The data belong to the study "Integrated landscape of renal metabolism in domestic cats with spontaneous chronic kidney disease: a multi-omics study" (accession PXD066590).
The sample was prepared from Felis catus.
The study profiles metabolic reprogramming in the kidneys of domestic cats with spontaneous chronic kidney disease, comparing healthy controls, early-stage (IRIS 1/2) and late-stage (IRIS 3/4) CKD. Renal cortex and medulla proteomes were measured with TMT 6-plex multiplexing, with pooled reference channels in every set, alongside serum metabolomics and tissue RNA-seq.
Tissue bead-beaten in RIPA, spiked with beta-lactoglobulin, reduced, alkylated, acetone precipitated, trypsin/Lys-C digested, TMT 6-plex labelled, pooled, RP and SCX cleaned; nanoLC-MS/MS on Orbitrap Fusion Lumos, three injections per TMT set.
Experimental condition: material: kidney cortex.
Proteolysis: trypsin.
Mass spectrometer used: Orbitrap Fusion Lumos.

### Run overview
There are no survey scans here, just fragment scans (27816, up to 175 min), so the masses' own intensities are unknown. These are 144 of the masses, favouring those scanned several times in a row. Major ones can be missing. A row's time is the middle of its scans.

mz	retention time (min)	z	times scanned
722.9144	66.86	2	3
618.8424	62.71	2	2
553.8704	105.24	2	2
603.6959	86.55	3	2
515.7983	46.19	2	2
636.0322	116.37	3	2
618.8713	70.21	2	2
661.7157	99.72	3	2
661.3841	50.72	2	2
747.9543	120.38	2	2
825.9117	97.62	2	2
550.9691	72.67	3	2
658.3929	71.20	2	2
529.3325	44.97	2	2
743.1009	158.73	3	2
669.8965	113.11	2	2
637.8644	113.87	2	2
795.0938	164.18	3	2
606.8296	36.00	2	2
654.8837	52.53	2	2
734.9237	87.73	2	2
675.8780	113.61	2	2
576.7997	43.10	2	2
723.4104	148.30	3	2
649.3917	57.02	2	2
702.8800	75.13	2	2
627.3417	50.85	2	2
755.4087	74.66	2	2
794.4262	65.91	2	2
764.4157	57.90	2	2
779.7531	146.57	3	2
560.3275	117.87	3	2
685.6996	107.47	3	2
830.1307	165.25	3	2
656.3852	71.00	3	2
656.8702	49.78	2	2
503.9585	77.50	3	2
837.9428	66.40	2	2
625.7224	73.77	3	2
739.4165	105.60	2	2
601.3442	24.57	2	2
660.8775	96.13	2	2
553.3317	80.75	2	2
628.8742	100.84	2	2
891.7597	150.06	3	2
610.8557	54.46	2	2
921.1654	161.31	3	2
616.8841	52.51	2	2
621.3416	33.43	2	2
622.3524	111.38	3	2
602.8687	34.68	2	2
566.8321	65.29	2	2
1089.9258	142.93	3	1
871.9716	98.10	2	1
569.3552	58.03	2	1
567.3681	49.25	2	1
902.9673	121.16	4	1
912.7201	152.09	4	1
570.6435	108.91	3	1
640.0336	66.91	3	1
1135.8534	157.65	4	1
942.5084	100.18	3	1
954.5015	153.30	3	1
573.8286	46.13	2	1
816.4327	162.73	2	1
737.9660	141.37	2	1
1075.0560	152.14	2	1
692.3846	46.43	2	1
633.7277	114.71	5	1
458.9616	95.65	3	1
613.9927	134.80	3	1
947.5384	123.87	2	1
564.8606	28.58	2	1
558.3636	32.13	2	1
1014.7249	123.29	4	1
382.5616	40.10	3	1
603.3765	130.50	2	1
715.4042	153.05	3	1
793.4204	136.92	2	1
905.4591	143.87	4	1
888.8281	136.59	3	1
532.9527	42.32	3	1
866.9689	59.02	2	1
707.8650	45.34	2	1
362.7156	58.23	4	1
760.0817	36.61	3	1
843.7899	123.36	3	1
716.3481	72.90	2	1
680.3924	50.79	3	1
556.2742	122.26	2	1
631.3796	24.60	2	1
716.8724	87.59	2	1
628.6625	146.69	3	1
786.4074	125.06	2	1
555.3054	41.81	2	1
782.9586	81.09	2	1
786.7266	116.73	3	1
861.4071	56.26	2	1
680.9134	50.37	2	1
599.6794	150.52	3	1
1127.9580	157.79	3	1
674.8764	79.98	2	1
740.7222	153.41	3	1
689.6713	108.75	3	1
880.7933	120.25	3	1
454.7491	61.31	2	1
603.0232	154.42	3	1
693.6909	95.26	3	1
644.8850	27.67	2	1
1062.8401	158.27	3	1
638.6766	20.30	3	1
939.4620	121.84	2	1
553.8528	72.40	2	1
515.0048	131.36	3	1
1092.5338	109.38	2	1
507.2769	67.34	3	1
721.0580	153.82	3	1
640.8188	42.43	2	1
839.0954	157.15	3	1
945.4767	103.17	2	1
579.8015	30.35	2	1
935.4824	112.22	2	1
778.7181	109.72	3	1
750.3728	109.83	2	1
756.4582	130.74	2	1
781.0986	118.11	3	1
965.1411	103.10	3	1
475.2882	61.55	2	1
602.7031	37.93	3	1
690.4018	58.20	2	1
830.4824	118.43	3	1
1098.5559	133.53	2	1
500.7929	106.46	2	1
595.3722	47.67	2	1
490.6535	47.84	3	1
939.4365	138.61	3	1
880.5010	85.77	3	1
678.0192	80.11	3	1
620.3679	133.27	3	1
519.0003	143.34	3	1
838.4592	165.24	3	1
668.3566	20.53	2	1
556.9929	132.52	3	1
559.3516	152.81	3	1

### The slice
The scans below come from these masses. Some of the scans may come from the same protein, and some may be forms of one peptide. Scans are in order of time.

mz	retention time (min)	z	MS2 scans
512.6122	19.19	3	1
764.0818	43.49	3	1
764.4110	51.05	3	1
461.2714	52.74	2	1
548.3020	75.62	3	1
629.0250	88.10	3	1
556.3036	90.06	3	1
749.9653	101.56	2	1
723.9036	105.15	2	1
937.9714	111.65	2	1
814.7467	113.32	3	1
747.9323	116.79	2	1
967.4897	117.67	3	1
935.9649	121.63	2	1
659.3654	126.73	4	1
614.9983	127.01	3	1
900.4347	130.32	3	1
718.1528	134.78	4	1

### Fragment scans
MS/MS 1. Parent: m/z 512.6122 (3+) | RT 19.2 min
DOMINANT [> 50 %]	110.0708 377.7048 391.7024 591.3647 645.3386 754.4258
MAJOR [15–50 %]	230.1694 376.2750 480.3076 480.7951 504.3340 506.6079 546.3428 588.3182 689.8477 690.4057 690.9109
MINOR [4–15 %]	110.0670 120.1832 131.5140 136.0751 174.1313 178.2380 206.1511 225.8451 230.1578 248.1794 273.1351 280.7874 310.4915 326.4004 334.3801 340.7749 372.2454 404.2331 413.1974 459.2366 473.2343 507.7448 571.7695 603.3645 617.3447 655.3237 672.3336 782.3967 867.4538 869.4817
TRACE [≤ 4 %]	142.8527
Possible peptides: {"(tmt)-SSPSGHYSQK(tmt)": "99%"}
From: OCIA domain-containing protein 1 (OCIAD1, A0ABI7W5U7)
Matched peaks: 110.0708 [imm H], 136.0751 [imm Y], 230.1694 [cleaved tag], 376.2750 [y1], 391.7024 [b6++], 404.2331 [b2], 473.2343 [b7++], 504.3340 [y2], 506.6079 [parent-H2O+++], 507.7448 [b8-H2O++], 571.7695 [b9-H2O++], 588.3182 [b4], 591.3647 [y3], 617.3447 [a5], 645.3386 [b5], 754.4258 [y4], 782.3967 [b6]

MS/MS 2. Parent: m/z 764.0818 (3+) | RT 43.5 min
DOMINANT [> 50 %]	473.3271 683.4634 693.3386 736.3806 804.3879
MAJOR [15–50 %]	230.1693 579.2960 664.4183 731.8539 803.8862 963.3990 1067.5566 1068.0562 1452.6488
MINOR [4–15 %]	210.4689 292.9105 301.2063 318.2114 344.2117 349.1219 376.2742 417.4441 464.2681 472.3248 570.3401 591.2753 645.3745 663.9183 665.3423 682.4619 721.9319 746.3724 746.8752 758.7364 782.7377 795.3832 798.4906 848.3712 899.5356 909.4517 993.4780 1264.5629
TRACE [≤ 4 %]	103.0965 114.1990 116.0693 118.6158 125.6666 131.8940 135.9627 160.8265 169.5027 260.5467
Possible peptides: {"(tmt)-NSC(cam)AADDK(tmt)ATDPLPK(tmt)": "99%"}
From: Glycine amidinotransferase (GATM, A0ABI8A4C5)
Matched peaks: 230.1693 [cleaved tag], 344.2117 [b1], 376.2742 [y1], 473.3271 [y2], 591.2753 [b3], 645.3745 [int. DK(tmt)AT], 664.4183 [y8++], 683.4634 [y4], 721.9319 [y9++], 746.8752 [b10++], 795.3832 [b11-H2O++], 798.4906 [y5], 804.3879 [b11++], 848.3712 [b6], 899.5356 [y6], 909.4517 [b13++], 963.3990 [b7]

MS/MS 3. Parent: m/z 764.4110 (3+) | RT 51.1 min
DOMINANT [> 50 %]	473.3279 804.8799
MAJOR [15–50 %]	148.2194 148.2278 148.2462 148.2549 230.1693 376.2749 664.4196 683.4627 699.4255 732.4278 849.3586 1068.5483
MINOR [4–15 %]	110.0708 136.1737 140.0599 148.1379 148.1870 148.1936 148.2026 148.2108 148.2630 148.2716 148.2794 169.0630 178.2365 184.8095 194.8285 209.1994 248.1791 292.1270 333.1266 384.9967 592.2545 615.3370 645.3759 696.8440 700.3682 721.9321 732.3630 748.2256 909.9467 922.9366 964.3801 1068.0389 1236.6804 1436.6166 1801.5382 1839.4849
Relative to scan 2, this peptide measures about 0.99 Da heavier. Recurring here: scan 2's y1, y2, y4, y8++ and y9++. Shifted by that mass, divided by the ion's charge: that scan's b3 to 592.2545, b6 to 849.3586, b7 to 964.3801, b11++ to 804.8799, b13++ to 909.9467.
Possible peptides: {"(tmt)-N(deam)SC(cam)AADDK(tmt)ATDPLPK(tmt)": "95%"}
From: Glycine amidinotransferase (GATM, A0ABI8A4C5)
Matched peaks: 230.1693 [cleaved tag], 376.2749 [y1], 473.3279 [y2], 592.2545 [b3], 645.3759 [int. DK(tmt)AT], 664.4196 [y8++], 683.4627 [y4], 696.8440 [b9++], 721.9321 [y9++], 804.8799 [b11++], 849.3586 [b6], 909.9467 [b13++], 964.3801 [b7]

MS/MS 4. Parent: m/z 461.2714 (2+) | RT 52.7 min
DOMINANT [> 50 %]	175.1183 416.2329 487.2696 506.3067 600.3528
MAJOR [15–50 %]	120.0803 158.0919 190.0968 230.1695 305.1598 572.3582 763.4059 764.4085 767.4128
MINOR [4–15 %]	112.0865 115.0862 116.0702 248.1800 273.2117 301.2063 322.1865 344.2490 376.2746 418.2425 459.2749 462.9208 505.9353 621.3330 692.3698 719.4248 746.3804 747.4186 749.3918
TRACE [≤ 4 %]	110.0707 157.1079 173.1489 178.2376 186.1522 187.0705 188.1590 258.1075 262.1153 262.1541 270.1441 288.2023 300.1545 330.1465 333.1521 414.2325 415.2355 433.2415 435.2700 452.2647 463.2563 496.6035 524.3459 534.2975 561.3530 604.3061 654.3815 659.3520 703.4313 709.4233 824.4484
Possible peptides: no reliable match

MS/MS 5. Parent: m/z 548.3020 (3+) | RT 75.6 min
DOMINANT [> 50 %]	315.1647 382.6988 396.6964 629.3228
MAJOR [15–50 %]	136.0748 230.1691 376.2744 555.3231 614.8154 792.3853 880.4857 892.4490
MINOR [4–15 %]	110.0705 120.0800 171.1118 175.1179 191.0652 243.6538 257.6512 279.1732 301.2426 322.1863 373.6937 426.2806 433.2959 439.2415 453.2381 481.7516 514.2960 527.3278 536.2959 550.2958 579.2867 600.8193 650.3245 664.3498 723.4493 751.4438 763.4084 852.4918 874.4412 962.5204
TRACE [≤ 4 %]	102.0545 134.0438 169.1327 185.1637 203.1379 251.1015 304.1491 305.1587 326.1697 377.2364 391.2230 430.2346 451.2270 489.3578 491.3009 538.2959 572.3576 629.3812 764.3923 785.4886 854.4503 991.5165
Possible peptides: no peptide assigned

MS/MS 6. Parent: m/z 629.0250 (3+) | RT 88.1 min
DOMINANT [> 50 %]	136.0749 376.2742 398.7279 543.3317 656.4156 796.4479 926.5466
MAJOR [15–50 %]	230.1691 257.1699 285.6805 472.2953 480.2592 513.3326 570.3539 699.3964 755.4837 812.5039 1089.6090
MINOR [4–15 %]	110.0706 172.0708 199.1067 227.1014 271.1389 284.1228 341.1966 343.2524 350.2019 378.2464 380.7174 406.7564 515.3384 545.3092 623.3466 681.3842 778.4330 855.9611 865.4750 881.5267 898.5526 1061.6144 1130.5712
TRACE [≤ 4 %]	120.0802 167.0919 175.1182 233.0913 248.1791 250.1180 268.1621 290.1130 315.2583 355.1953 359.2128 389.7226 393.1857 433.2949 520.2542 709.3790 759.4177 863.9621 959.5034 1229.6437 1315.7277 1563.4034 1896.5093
Possible peptides: {"(tmt)-IEAIVGNYPEGHK(tmt)": "99%"}
From: NADH dehydrogenase [ubiquinone] flavoprotein 2, mitochondrial (NDUFV2, A0ABI7WAG3)
Matched peaks: 110.0706 [imm H], 136.0749 [imm Y], 172.0708 [int. GN], 199.1067 [int. PE-CO], 227.1014 [int. PE], 230.1691 [cleaved tag], 257.1699 [y2++], 271.1389 [int. VGN], 284.1228 [int. PEG], 285.6805 [y3++], 315.2583 [a1], 341.1966 [y4-H2O++], 343.2524 [b1], 350.2019 [y4++], 376.2742 [y1], 389.7226 [y5-H2O++], 398.7279 [y5++], 472.2953 [b2], 480.2592 [y6++], 513.3326 [y2], 515.3384 [a3], 543.3317 [b3], 570.3539 [y3], 623.3466 [parent-NH3+++], 656.4156 [b4], 681.3842 [y4-H2O], 699.3964 [y4], 755.4837 [b5], 778.4330 [y5-H2O], 796.4479 [y5], 812.5039 [b6], 898.5526 [a7], 926.5466 [b7], 959.5034 [y6], 1061.6144 [a8], 1089.6090 [b8], 1130.5712 [y8], 1229.6437 [y9]

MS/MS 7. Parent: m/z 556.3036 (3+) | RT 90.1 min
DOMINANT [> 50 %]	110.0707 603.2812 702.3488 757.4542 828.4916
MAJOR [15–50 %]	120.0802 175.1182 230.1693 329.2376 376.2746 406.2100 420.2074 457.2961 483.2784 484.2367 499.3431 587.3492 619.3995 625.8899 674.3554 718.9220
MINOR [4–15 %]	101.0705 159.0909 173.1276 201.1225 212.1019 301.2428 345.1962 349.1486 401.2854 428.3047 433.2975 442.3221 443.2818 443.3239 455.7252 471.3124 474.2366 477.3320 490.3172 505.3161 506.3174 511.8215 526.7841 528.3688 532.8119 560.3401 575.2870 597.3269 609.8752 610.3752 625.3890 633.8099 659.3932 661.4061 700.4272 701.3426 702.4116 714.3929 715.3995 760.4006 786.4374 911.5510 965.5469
Possible peptides: {"(tmt)-DEEVHAGLGELLR": "99%"}
From: Serpin H1 (SERPINH1, A0ABI7YBK5)
Matched peaks: 110.0707 [imm H], 175.1182 [y1], 230.1693 [cleaved tag], 345.1962 [b1], 401.2854 [y3], 420.2074 [b5++], 455.7252 [b6++], 474.2366 [b2], 483.2784 [y9++], 484.2367 [b7++], 532.8119 [y10++], 575.2870 [a3], 587.3492 [y5], 603.2812 [b3], 633.8099 [b10++], 674.3554 [a4], 700.4272 [y6], 702.3488 [b4], 757.4542 [y7], 828.4916 [y8], 965.5469 [y9]

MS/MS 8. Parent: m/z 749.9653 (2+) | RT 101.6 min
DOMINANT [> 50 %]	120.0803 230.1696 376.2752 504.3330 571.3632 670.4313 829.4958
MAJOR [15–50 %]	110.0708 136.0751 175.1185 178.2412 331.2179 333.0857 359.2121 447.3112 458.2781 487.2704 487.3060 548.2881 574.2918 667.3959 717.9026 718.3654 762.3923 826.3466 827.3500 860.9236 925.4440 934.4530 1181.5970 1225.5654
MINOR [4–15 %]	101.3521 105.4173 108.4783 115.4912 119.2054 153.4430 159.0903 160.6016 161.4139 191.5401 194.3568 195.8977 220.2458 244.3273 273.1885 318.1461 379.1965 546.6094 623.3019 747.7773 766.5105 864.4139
Possible peptides: {"(tmt)-EVLVPEVGAK(tmt)": "99%"}
From: Mannosyl-oligosaccharide glucosidase (MOGS, A0ABI7Y258)
Matched peaks: 230.1696 [cleaved tag], 331.2179 [a1], 359.2121 [b1], 376.2752 [y1], 447.3112 [y2], 458.2781 [b2], 487.3060 [y3-NH3], 504.3330 [y3], 571.3632 [b3], 670.4313 [b4], 829.4958 [y6]

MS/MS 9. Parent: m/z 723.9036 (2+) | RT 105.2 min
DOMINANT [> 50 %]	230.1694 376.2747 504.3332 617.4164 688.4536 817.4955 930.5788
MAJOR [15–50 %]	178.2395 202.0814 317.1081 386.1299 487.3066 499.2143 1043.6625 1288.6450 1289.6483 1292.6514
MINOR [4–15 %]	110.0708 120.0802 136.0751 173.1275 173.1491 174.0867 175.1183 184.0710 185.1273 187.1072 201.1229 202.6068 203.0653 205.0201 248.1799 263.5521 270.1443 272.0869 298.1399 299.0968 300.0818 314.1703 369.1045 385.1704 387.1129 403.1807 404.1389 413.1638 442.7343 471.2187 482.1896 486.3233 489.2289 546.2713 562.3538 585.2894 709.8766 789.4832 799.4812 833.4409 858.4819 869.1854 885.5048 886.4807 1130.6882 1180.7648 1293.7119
Possible peptides: {"NSDSILEAIQK(tmt)": "99%"}
From: NADH dehydrogenase [ubiquinone] flavoprotein 2, mitochondrial (NDUFV2, A0ABI7WAG3)
Matched peaks: 173.1275 [int. SI-CO], 174.0867 [a2], 184.0710 [b2-H2O], 185.1273 [int. AI], 201.1229 [int. SI], 202.0814 [b2], 203.0653 [int. SD], 230.1694 [cleaved tag], 299.0968 [b3-H2O], 300.0818 [b3-NH3], 314.1703 [int. LEA], 317.1081 [b3], 376.2747 [y1], 386.1299 [b4-H2O], 387.1129 [b4-NH3], 403.1807 [int. SDSI], 404.1389 [b4], 486.3233 [y2-H2O], 487.3066 [y2-NH3], 499.2143 [b5-H2O], 504.3332 [y2], 617.4164 [y3], 688.4536 [y4], 799.4812 [y5-H2O], 817.4955 [y5], 930.5788 [y6], 1043.6625 [y7], 1130.6882 [y8]

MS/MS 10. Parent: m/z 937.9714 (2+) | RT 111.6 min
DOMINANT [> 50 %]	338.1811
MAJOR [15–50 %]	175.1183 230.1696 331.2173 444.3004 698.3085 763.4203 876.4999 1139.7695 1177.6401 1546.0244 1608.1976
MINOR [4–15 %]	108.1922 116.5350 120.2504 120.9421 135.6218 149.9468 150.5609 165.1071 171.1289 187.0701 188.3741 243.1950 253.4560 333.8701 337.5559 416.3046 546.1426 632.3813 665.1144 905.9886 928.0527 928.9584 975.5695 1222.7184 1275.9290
Possible peptides: {"(tmt)-TLSTMIVSDTSGDYR": "99%"}
From: Annexin (PPP3CB, A0ABI7ZKJ9)
Matched peaks: 175.1183 [y1], 230.1696 [cleaved tag], 331.2173 [b1], 338.1811 [y2], 416.3046 [a2], 444.3004 [b2], 632.3813 [b4], 698.3085 [y6], 763.4203 [b5], 876.4999 [b6], 928.9584 [parent-H2O++], 975.5695 [b7], 1177.6401 [b9]

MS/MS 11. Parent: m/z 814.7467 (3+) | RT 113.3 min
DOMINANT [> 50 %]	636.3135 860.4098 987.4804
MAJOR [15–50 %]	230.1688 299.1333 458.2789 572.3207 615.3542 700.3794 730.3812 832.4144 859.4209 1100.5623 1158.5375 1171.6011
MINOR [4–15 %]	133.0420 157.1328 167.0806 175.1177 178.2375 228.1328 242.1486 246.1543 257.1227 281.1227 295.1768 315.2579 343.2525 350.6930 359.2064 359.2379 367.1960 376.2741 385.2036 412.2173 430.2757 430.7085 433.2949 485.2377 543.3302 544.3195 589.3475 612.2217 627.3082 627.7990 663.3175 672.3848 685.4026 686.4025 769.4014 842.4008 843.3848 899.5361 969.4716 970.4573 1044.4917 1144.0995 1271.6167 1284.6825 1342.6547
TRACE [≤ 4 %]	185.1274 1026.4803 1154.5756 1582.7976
Possible peptides: no reliable match

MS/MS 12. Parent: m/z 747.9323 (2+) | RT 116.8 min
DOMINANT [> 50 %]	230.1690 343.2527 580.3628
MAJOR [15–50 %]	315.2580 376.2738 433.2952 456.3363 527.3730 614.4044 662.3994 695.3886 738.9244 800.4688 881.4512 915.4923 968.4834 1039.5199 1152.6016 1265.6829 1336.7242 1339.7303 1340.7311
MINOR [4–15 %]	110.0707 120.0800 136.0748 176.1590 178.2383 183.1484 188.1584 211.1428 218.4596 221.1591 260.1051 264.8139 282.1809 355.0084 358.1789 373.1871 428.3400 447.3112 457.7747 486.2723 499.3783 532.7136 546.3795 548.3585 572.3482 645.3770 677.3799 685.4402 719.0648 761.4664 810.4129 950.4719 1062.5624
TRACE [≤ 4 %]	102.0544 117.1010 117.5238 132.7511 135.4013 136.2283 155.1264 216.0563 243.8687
Possible peptides: {"(tmt)-LLASADDFGK(tmt)": "99%"}
From: EMAP like 2 (EML2, A0ABI8AKQ9)
Matched peaks: 120.0800 [imm F], 230.1690 [cleaved tag], 315.2580 [a1], 343.2527 [b1], 376.2738 [y1], 428.3400 [a2], 433.2952 [y2], 456.3363 [b2], 499.3783 [a3], 527.3730 [b3], 580.3628 [y3], 614.4044 [b4], 677.3799 [y4-H2O], 685.4402 [b5], 695.3886 [y4], 738.9244 [parent-H2O++], 800.4688 [b6], 810.4129 [y5], 881.4512 [y6], 915.4923 [b7], 950.4719 [y7-H2O], 968.4834 [y7], 1039.5199 [y8], 1062.5624 [b8], 1152.6016 [y9]

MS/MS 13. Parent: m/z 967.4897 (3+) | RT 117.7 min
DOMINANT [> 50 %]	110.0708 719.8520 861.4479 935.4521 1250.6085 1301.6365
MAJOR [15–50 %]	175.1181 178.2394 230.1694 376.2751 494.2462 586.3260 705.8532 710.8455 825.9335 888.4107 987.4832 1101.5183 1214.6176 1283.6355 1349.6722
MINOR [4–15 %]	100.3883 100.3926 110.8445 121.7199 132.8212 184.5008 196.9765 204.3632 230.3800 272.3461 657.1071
Possible peptides: {"(tmt)-DTPSEEVNLSHIVPYEPGSEDK(tmt)": "90%"}
From: MIT domain-containing protein (SPART, A0ABI7ZCJ8)
Matched peaks: 110.0708 [imm H], 230.1694 [cleaved tag], 376.2751 [y1], 710.8455 [b11-H2O++], 719.8520 [b11++], 825.9335 [b13++], 861.4479 [y6], 888.4107 [b6], 987.4832 [b7], 1101.5183 [b8], 1214.6176 [b9], 1250.6085 [y9], 1283.6355 [b10-H2O], 1301.6365 [b10], 1349.6722 [y10]

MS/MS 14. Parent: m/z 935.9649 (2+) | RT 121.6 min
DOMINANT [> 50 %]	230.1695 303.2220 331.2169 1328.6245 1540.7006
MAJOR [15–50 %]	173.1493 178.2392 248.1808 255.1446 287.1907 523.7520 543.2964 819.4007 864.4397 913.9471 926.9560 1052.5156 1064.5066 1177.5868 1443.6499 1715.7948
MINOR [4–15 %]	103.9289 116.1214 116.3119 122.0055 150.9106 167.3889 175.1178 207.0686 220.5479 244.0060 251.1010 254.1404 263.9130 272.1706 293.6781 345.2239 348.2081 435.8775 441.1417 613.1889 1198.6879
Possible peptides: {"(tmt)-TPDFESTGLYGAMPR": "99%"}
From: Glycine amidinotransferase (GATM, A0ABI8A4C5)
Matched peaks: 175.1178 [y1], 230.1695 [cleaved tag], 255.1446 [y2-NH3], 272.1706 [y2], 303.2220 [a1], 331.2169 [b1], 543.2964 [b3], 819.4007 [b5], 864.4397 [y8], 926.9560 [parent-H2O++], 1052.5156 [y10], 1064.5066 [b8], 1177.5868 [b9], 1328.6245 [y12], 1443.6499 [y13], 1540.7006 [y14]

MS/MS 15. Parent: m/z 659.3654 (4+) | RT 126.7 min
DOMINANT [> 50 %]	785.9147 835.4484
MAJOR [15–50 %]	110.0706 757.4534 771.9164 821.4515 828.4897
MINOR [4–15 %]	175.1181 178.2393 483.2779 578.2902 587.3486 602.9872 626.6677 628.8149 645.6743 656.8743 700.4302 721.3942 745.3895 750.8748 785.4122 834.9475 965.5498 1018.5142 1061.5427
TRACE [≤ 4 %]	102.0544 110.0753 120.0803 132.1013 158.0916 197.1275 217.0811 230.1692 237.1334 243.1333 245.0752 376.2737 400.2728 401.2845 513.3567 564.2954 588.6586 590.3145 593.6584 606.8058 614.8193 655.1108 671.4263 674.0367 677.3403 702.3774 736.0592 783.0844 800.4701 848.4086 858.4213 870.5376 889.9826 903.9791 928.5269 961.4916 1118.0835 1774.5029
Relative to scan 7, the neutral mass is about 967.54 Da heavier. The peaks in common include that scan's y1, y3, y5, y6, y7, y8, y9 and y9++. Moved by the same mass, divided by the ion's charge: that scan's b5++ to 903.9791 (b14++ here).
Possible peptides: {"(tmt)-AVLSAEQLRDEEVHAGLGELLR": "99%"}
From: Serpin H1 (SERPINH1, A0ABI7YBK5)
Matched peaks: 102.0544 [imm E], 110.0706 [imm H], 158.0916 [y1-NH3], 175.1181 [y1], 217.0811 [int. DE-CO], 230.1692 [cleaved tag], 237.1334 [int. VH], 243.1333 [int. EL], 245.0752 [int. DE], 400.2728 [b2], 401.2845 [y3], 483.2779 [y9++], 513.3567 [b3], 587.3486 [y5], 602.9872 [b14+++], 626.6677 [b15+++], 645.6743 [b16+++], 655.1108 [parent-NH3++++], 656.8743 [b10++], 671.4263 [b5], 700.4302 [y6], 702.3774 [b18+++], 721.3942 [b11++], 745.3895 [b19+++], 757.4534 [y7], 783.0844 [b20+++], 785.9147 [b12++], 800.4701 [b6], 828.4897 [y8], 835.4484 [b13++], 903.9791 [b14++], 928.5269 [b7], 965.5498 [y9], 1061.5427 [y19++], 1118.0835 [y20++]

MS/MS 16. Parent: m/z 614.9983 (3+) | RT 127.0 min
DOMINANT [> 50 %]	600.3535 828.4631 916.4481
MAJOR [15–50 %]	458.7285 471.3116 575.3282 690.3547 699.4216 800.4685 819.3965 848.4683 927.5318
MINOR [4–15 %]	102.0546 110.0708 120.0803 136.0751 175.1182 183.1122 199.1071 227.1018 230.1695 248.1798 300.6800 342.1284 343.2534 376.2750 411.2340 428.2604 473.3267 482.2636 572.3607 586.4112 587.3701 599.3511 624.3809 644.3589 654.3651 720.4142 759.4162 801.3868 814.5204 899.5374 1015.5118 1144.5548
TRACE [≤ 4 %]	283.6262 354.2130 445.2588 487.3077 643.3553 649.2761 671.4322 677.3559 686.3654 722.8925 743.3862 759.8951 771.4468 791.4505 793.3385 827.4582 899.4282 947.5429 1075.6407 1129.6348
Possible peptides: {"(tmt)-LQEVEVPEDFGPVR": "99%"}
From: EMAP like 2 (EML2, A0ABI8AKQ9)
Matched peaks: 102.0546 [imm E], 120.0803 [imm F], 175.1182 [y1], 199.1071 [int. PE-CO], 227.1018 [int. PE], 230.1695 [cleaved tag], 342.1284 [int. PED], 343.2534 [b1], 354.2130 [y3-NH3], 411.2340 [y4-NH3], 428.2604 [y4], 458.7285 [y8++], 471.3116 [b2], 572.3607 [a3], 575.3282 [y5], 600.3535 [b3], 690.3547 [y6], 699.4216 [b4], 800.4685 [a5], 801.3868 [y7-H2O], 819.3965 [y7], 828.4631 [b5], 899.4282 [y8-NH3], 899.5374 [a6], 916.4481 [y8], 927.5318 [b6], 1015.5118 [y9], 1144.5548 [y10]

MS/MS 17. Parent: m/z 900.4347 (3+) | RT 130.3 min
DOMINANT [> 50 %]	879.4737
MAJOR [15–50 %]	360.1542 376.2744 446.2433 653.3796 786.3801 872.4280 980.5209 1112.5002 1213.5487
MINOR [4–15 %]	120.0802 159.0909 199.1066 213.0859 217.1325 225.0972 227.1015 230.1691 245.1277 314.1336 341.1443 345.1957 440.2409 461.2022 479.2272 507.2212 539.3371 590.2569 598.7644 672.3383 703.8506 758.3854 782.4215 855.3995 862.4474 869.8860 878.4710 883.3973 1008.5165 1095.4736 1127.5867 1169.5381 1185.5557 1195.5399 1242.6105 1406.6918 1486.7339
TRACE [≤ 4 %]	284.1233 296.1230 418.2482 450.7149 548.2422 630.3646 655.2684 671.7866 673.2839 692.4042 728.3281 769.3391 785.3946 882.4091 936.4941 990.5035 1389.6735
Possible peptides: {"(tmt)-DTPENNPDTPFDFTPENYK(tmt)": "99%"}
From: NADH dehydrogenase [ubiquinone] flavoprotein 2, mitochondrial (NDUFV2, A0ABI7WAG3)
Matched peaks: 120.0802 [imm F], 199.1066 [int. TP], 213.0859 [int. PD], 217.1325 [int. PF-CO], 227.1015 [int. PE], 230.1691 [cleaved tag], 245.1277 [int. PF], 296.1230 [int. PDT-H2O], 314.1336 [int. PDT], 341.1443 [int. PEN], 345.1957 [b1], 360.1542 [int. PFD], 376.2744 [y1], 418.2482 [a2], 440.2409 [y5++], 446.2433 [b2], 461.2022 [int. DTPF], 507.2212 [int. PFDF], 539.3371 [y2], 653.3796 [y3], 672.3383 [b4], 673.2839 [int. PDTPFD], 758.3854 [a5], 782.4215 [y4], 785.3946 [y11-H2O++], 786.3801 [b5], 862.4474 [y5-NH3], 879.4737 [y5], 882.4091 [b6-H2O], 883.3973 [b6-NH3], 980.5209 [y6], 1095.4736 [b8-NH3], 1112.5002 [b8], 1127.5867 [y7], 1169.5381 [y18-NH3++], 1185.5557 [a9], 1195.5399 [b9-H2O], 1213.5487 [b9], 1242.6105 [y8], 1389.6735 [y9], 1486.7339 [y10]

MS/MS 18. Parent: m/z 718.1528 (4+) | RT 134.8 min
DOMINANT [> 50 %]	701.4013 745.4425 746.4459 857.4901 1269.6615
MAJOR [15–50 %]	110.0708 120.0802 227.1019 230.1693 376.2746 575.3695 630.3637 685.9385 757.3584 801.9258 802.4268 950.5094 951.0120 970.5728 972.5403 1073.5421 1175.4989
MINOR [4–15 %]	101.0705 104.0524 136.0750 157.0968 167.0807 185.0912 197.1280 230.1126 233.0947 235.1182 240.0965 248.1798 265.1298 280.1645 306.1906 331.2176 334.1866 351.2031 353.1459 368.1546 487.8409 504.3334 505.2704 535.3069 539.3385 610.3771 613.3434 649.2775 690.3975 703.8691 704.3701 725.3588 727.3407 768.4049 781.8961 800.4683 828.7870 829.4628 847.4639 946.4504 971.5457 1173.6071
Possible peptides: {"(tmt)-GITEAVGLPSIPVHPVGYYDAQK(tmt)": "99%"}
From: Folate hydrolase 1 (FOLH1, A0ABI7Y0K5)
Matched peaks: 101.0705 [imm Q], 110.0708 [imm H], 136.0750 [imm Y], 157.0968 [int. VG], 167.0807 [int. PS-H2O], 185.0912 [int. PS], 197.1280 [int. PV], 230.1693 [cleaved tag], 235.1182 [int. HP], 334.1866 [int. PVH], 376.2746 [y1], 504.3334 [y2], 575.3695 [y3], 630.3637 [b4], 690.3975 [y4], 701.4013 [b5], 703.8691 [y10++], 704.3701 [y10++ M+1], 800.4683 [b6], 801.9258 [y12++], 802.4268 [y12++ M+1], 857.4901 [b7], 950.5094 [y15++], 951.0120 [y15++ M+1], 970.5728 [b8], 1073.5421 [y7], 1269.6615 [y9]

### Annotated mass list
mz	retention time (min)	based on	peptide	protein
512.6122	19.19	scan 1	(tmt)-SSPSGHYSQK(tmt)	OCIAD1
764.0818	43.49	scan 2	(tmt)-NSC(cam)AADDK(tmt)ATDPLPK(tmt)	GATM
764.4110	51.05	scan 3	(tmt)-N(deam)SC(cam)AADDK(tmt)ATDPLPK(tmt)	GATM
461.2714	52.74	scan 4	unknown	-
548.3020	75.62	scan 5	unknown	-
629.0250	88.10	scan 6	(tmt)-IEAIVGNYPEGHK(tmt)	NDUFV2
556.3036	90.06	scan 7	(tmt)-DEEVHAGLGELLR	SERPINH1
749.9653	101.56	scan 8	(tmt)-EVLVPEVGAK(tmt)	MOGS
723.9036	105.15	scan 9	NSDSILEAIQK(tmt)	NDUFV2
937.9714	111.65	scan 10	(tmt)-TLSTMIVSDTSGDYR	PPP3CB
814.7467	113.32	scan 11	unknown	-
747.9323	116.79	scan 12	(tmt)-LLASADDFGK(tmt)	EML2
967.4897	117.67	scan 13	(tmt)-DTPSEEVNLSHIVPYEPGSEDK(tmt)	SPART
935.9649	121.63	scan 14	(tmt)-TPDFESTGLYGAMPR	GATM
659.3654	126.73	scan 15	(tmt)-AVLSAEQLRDEEVHAGLGELLR	SERPINH1
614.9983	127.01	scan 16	(tmt)-LQEVEVPEDFGPVR	EML2
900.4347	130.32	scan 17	(tmt)-DTPENNPDTPFDFTPENYK(tmt)	NDUFV2
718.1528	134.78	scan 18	(tmt)-GITEAVGLPSIPVHPVGYYDAQK(tmt)	FOLH1

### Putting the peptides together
- Scans 2, 3 and 14: 2 peptides of Glycine amidinotransferase (GATM, A0ABI8A4C5). These scans cover residues 80-94 and 187-201 of its 455 residues.
- Scans 6, 9 and 17: 3 peptides of NADH dehydrogenase [ubiquinone] flavoprotein 2, mitochondrial (NDUFV2, A0ABI7WAG3). These scans cover residues 21-39, 41-53 and 122-132 of its 227 residues.
- Scans 7 and 15: 2 peptides of Serpin H1 (SERPINH1, A0ABI7YBK5). These scans cover residues 153-174 of its 476 residues.
- Scans 12 and 16: 2 peptides of EMAP like 2 (EML2, A0ABI8AKQ9). These scans cover residues 528-541 and 787-796 of its 819 residues.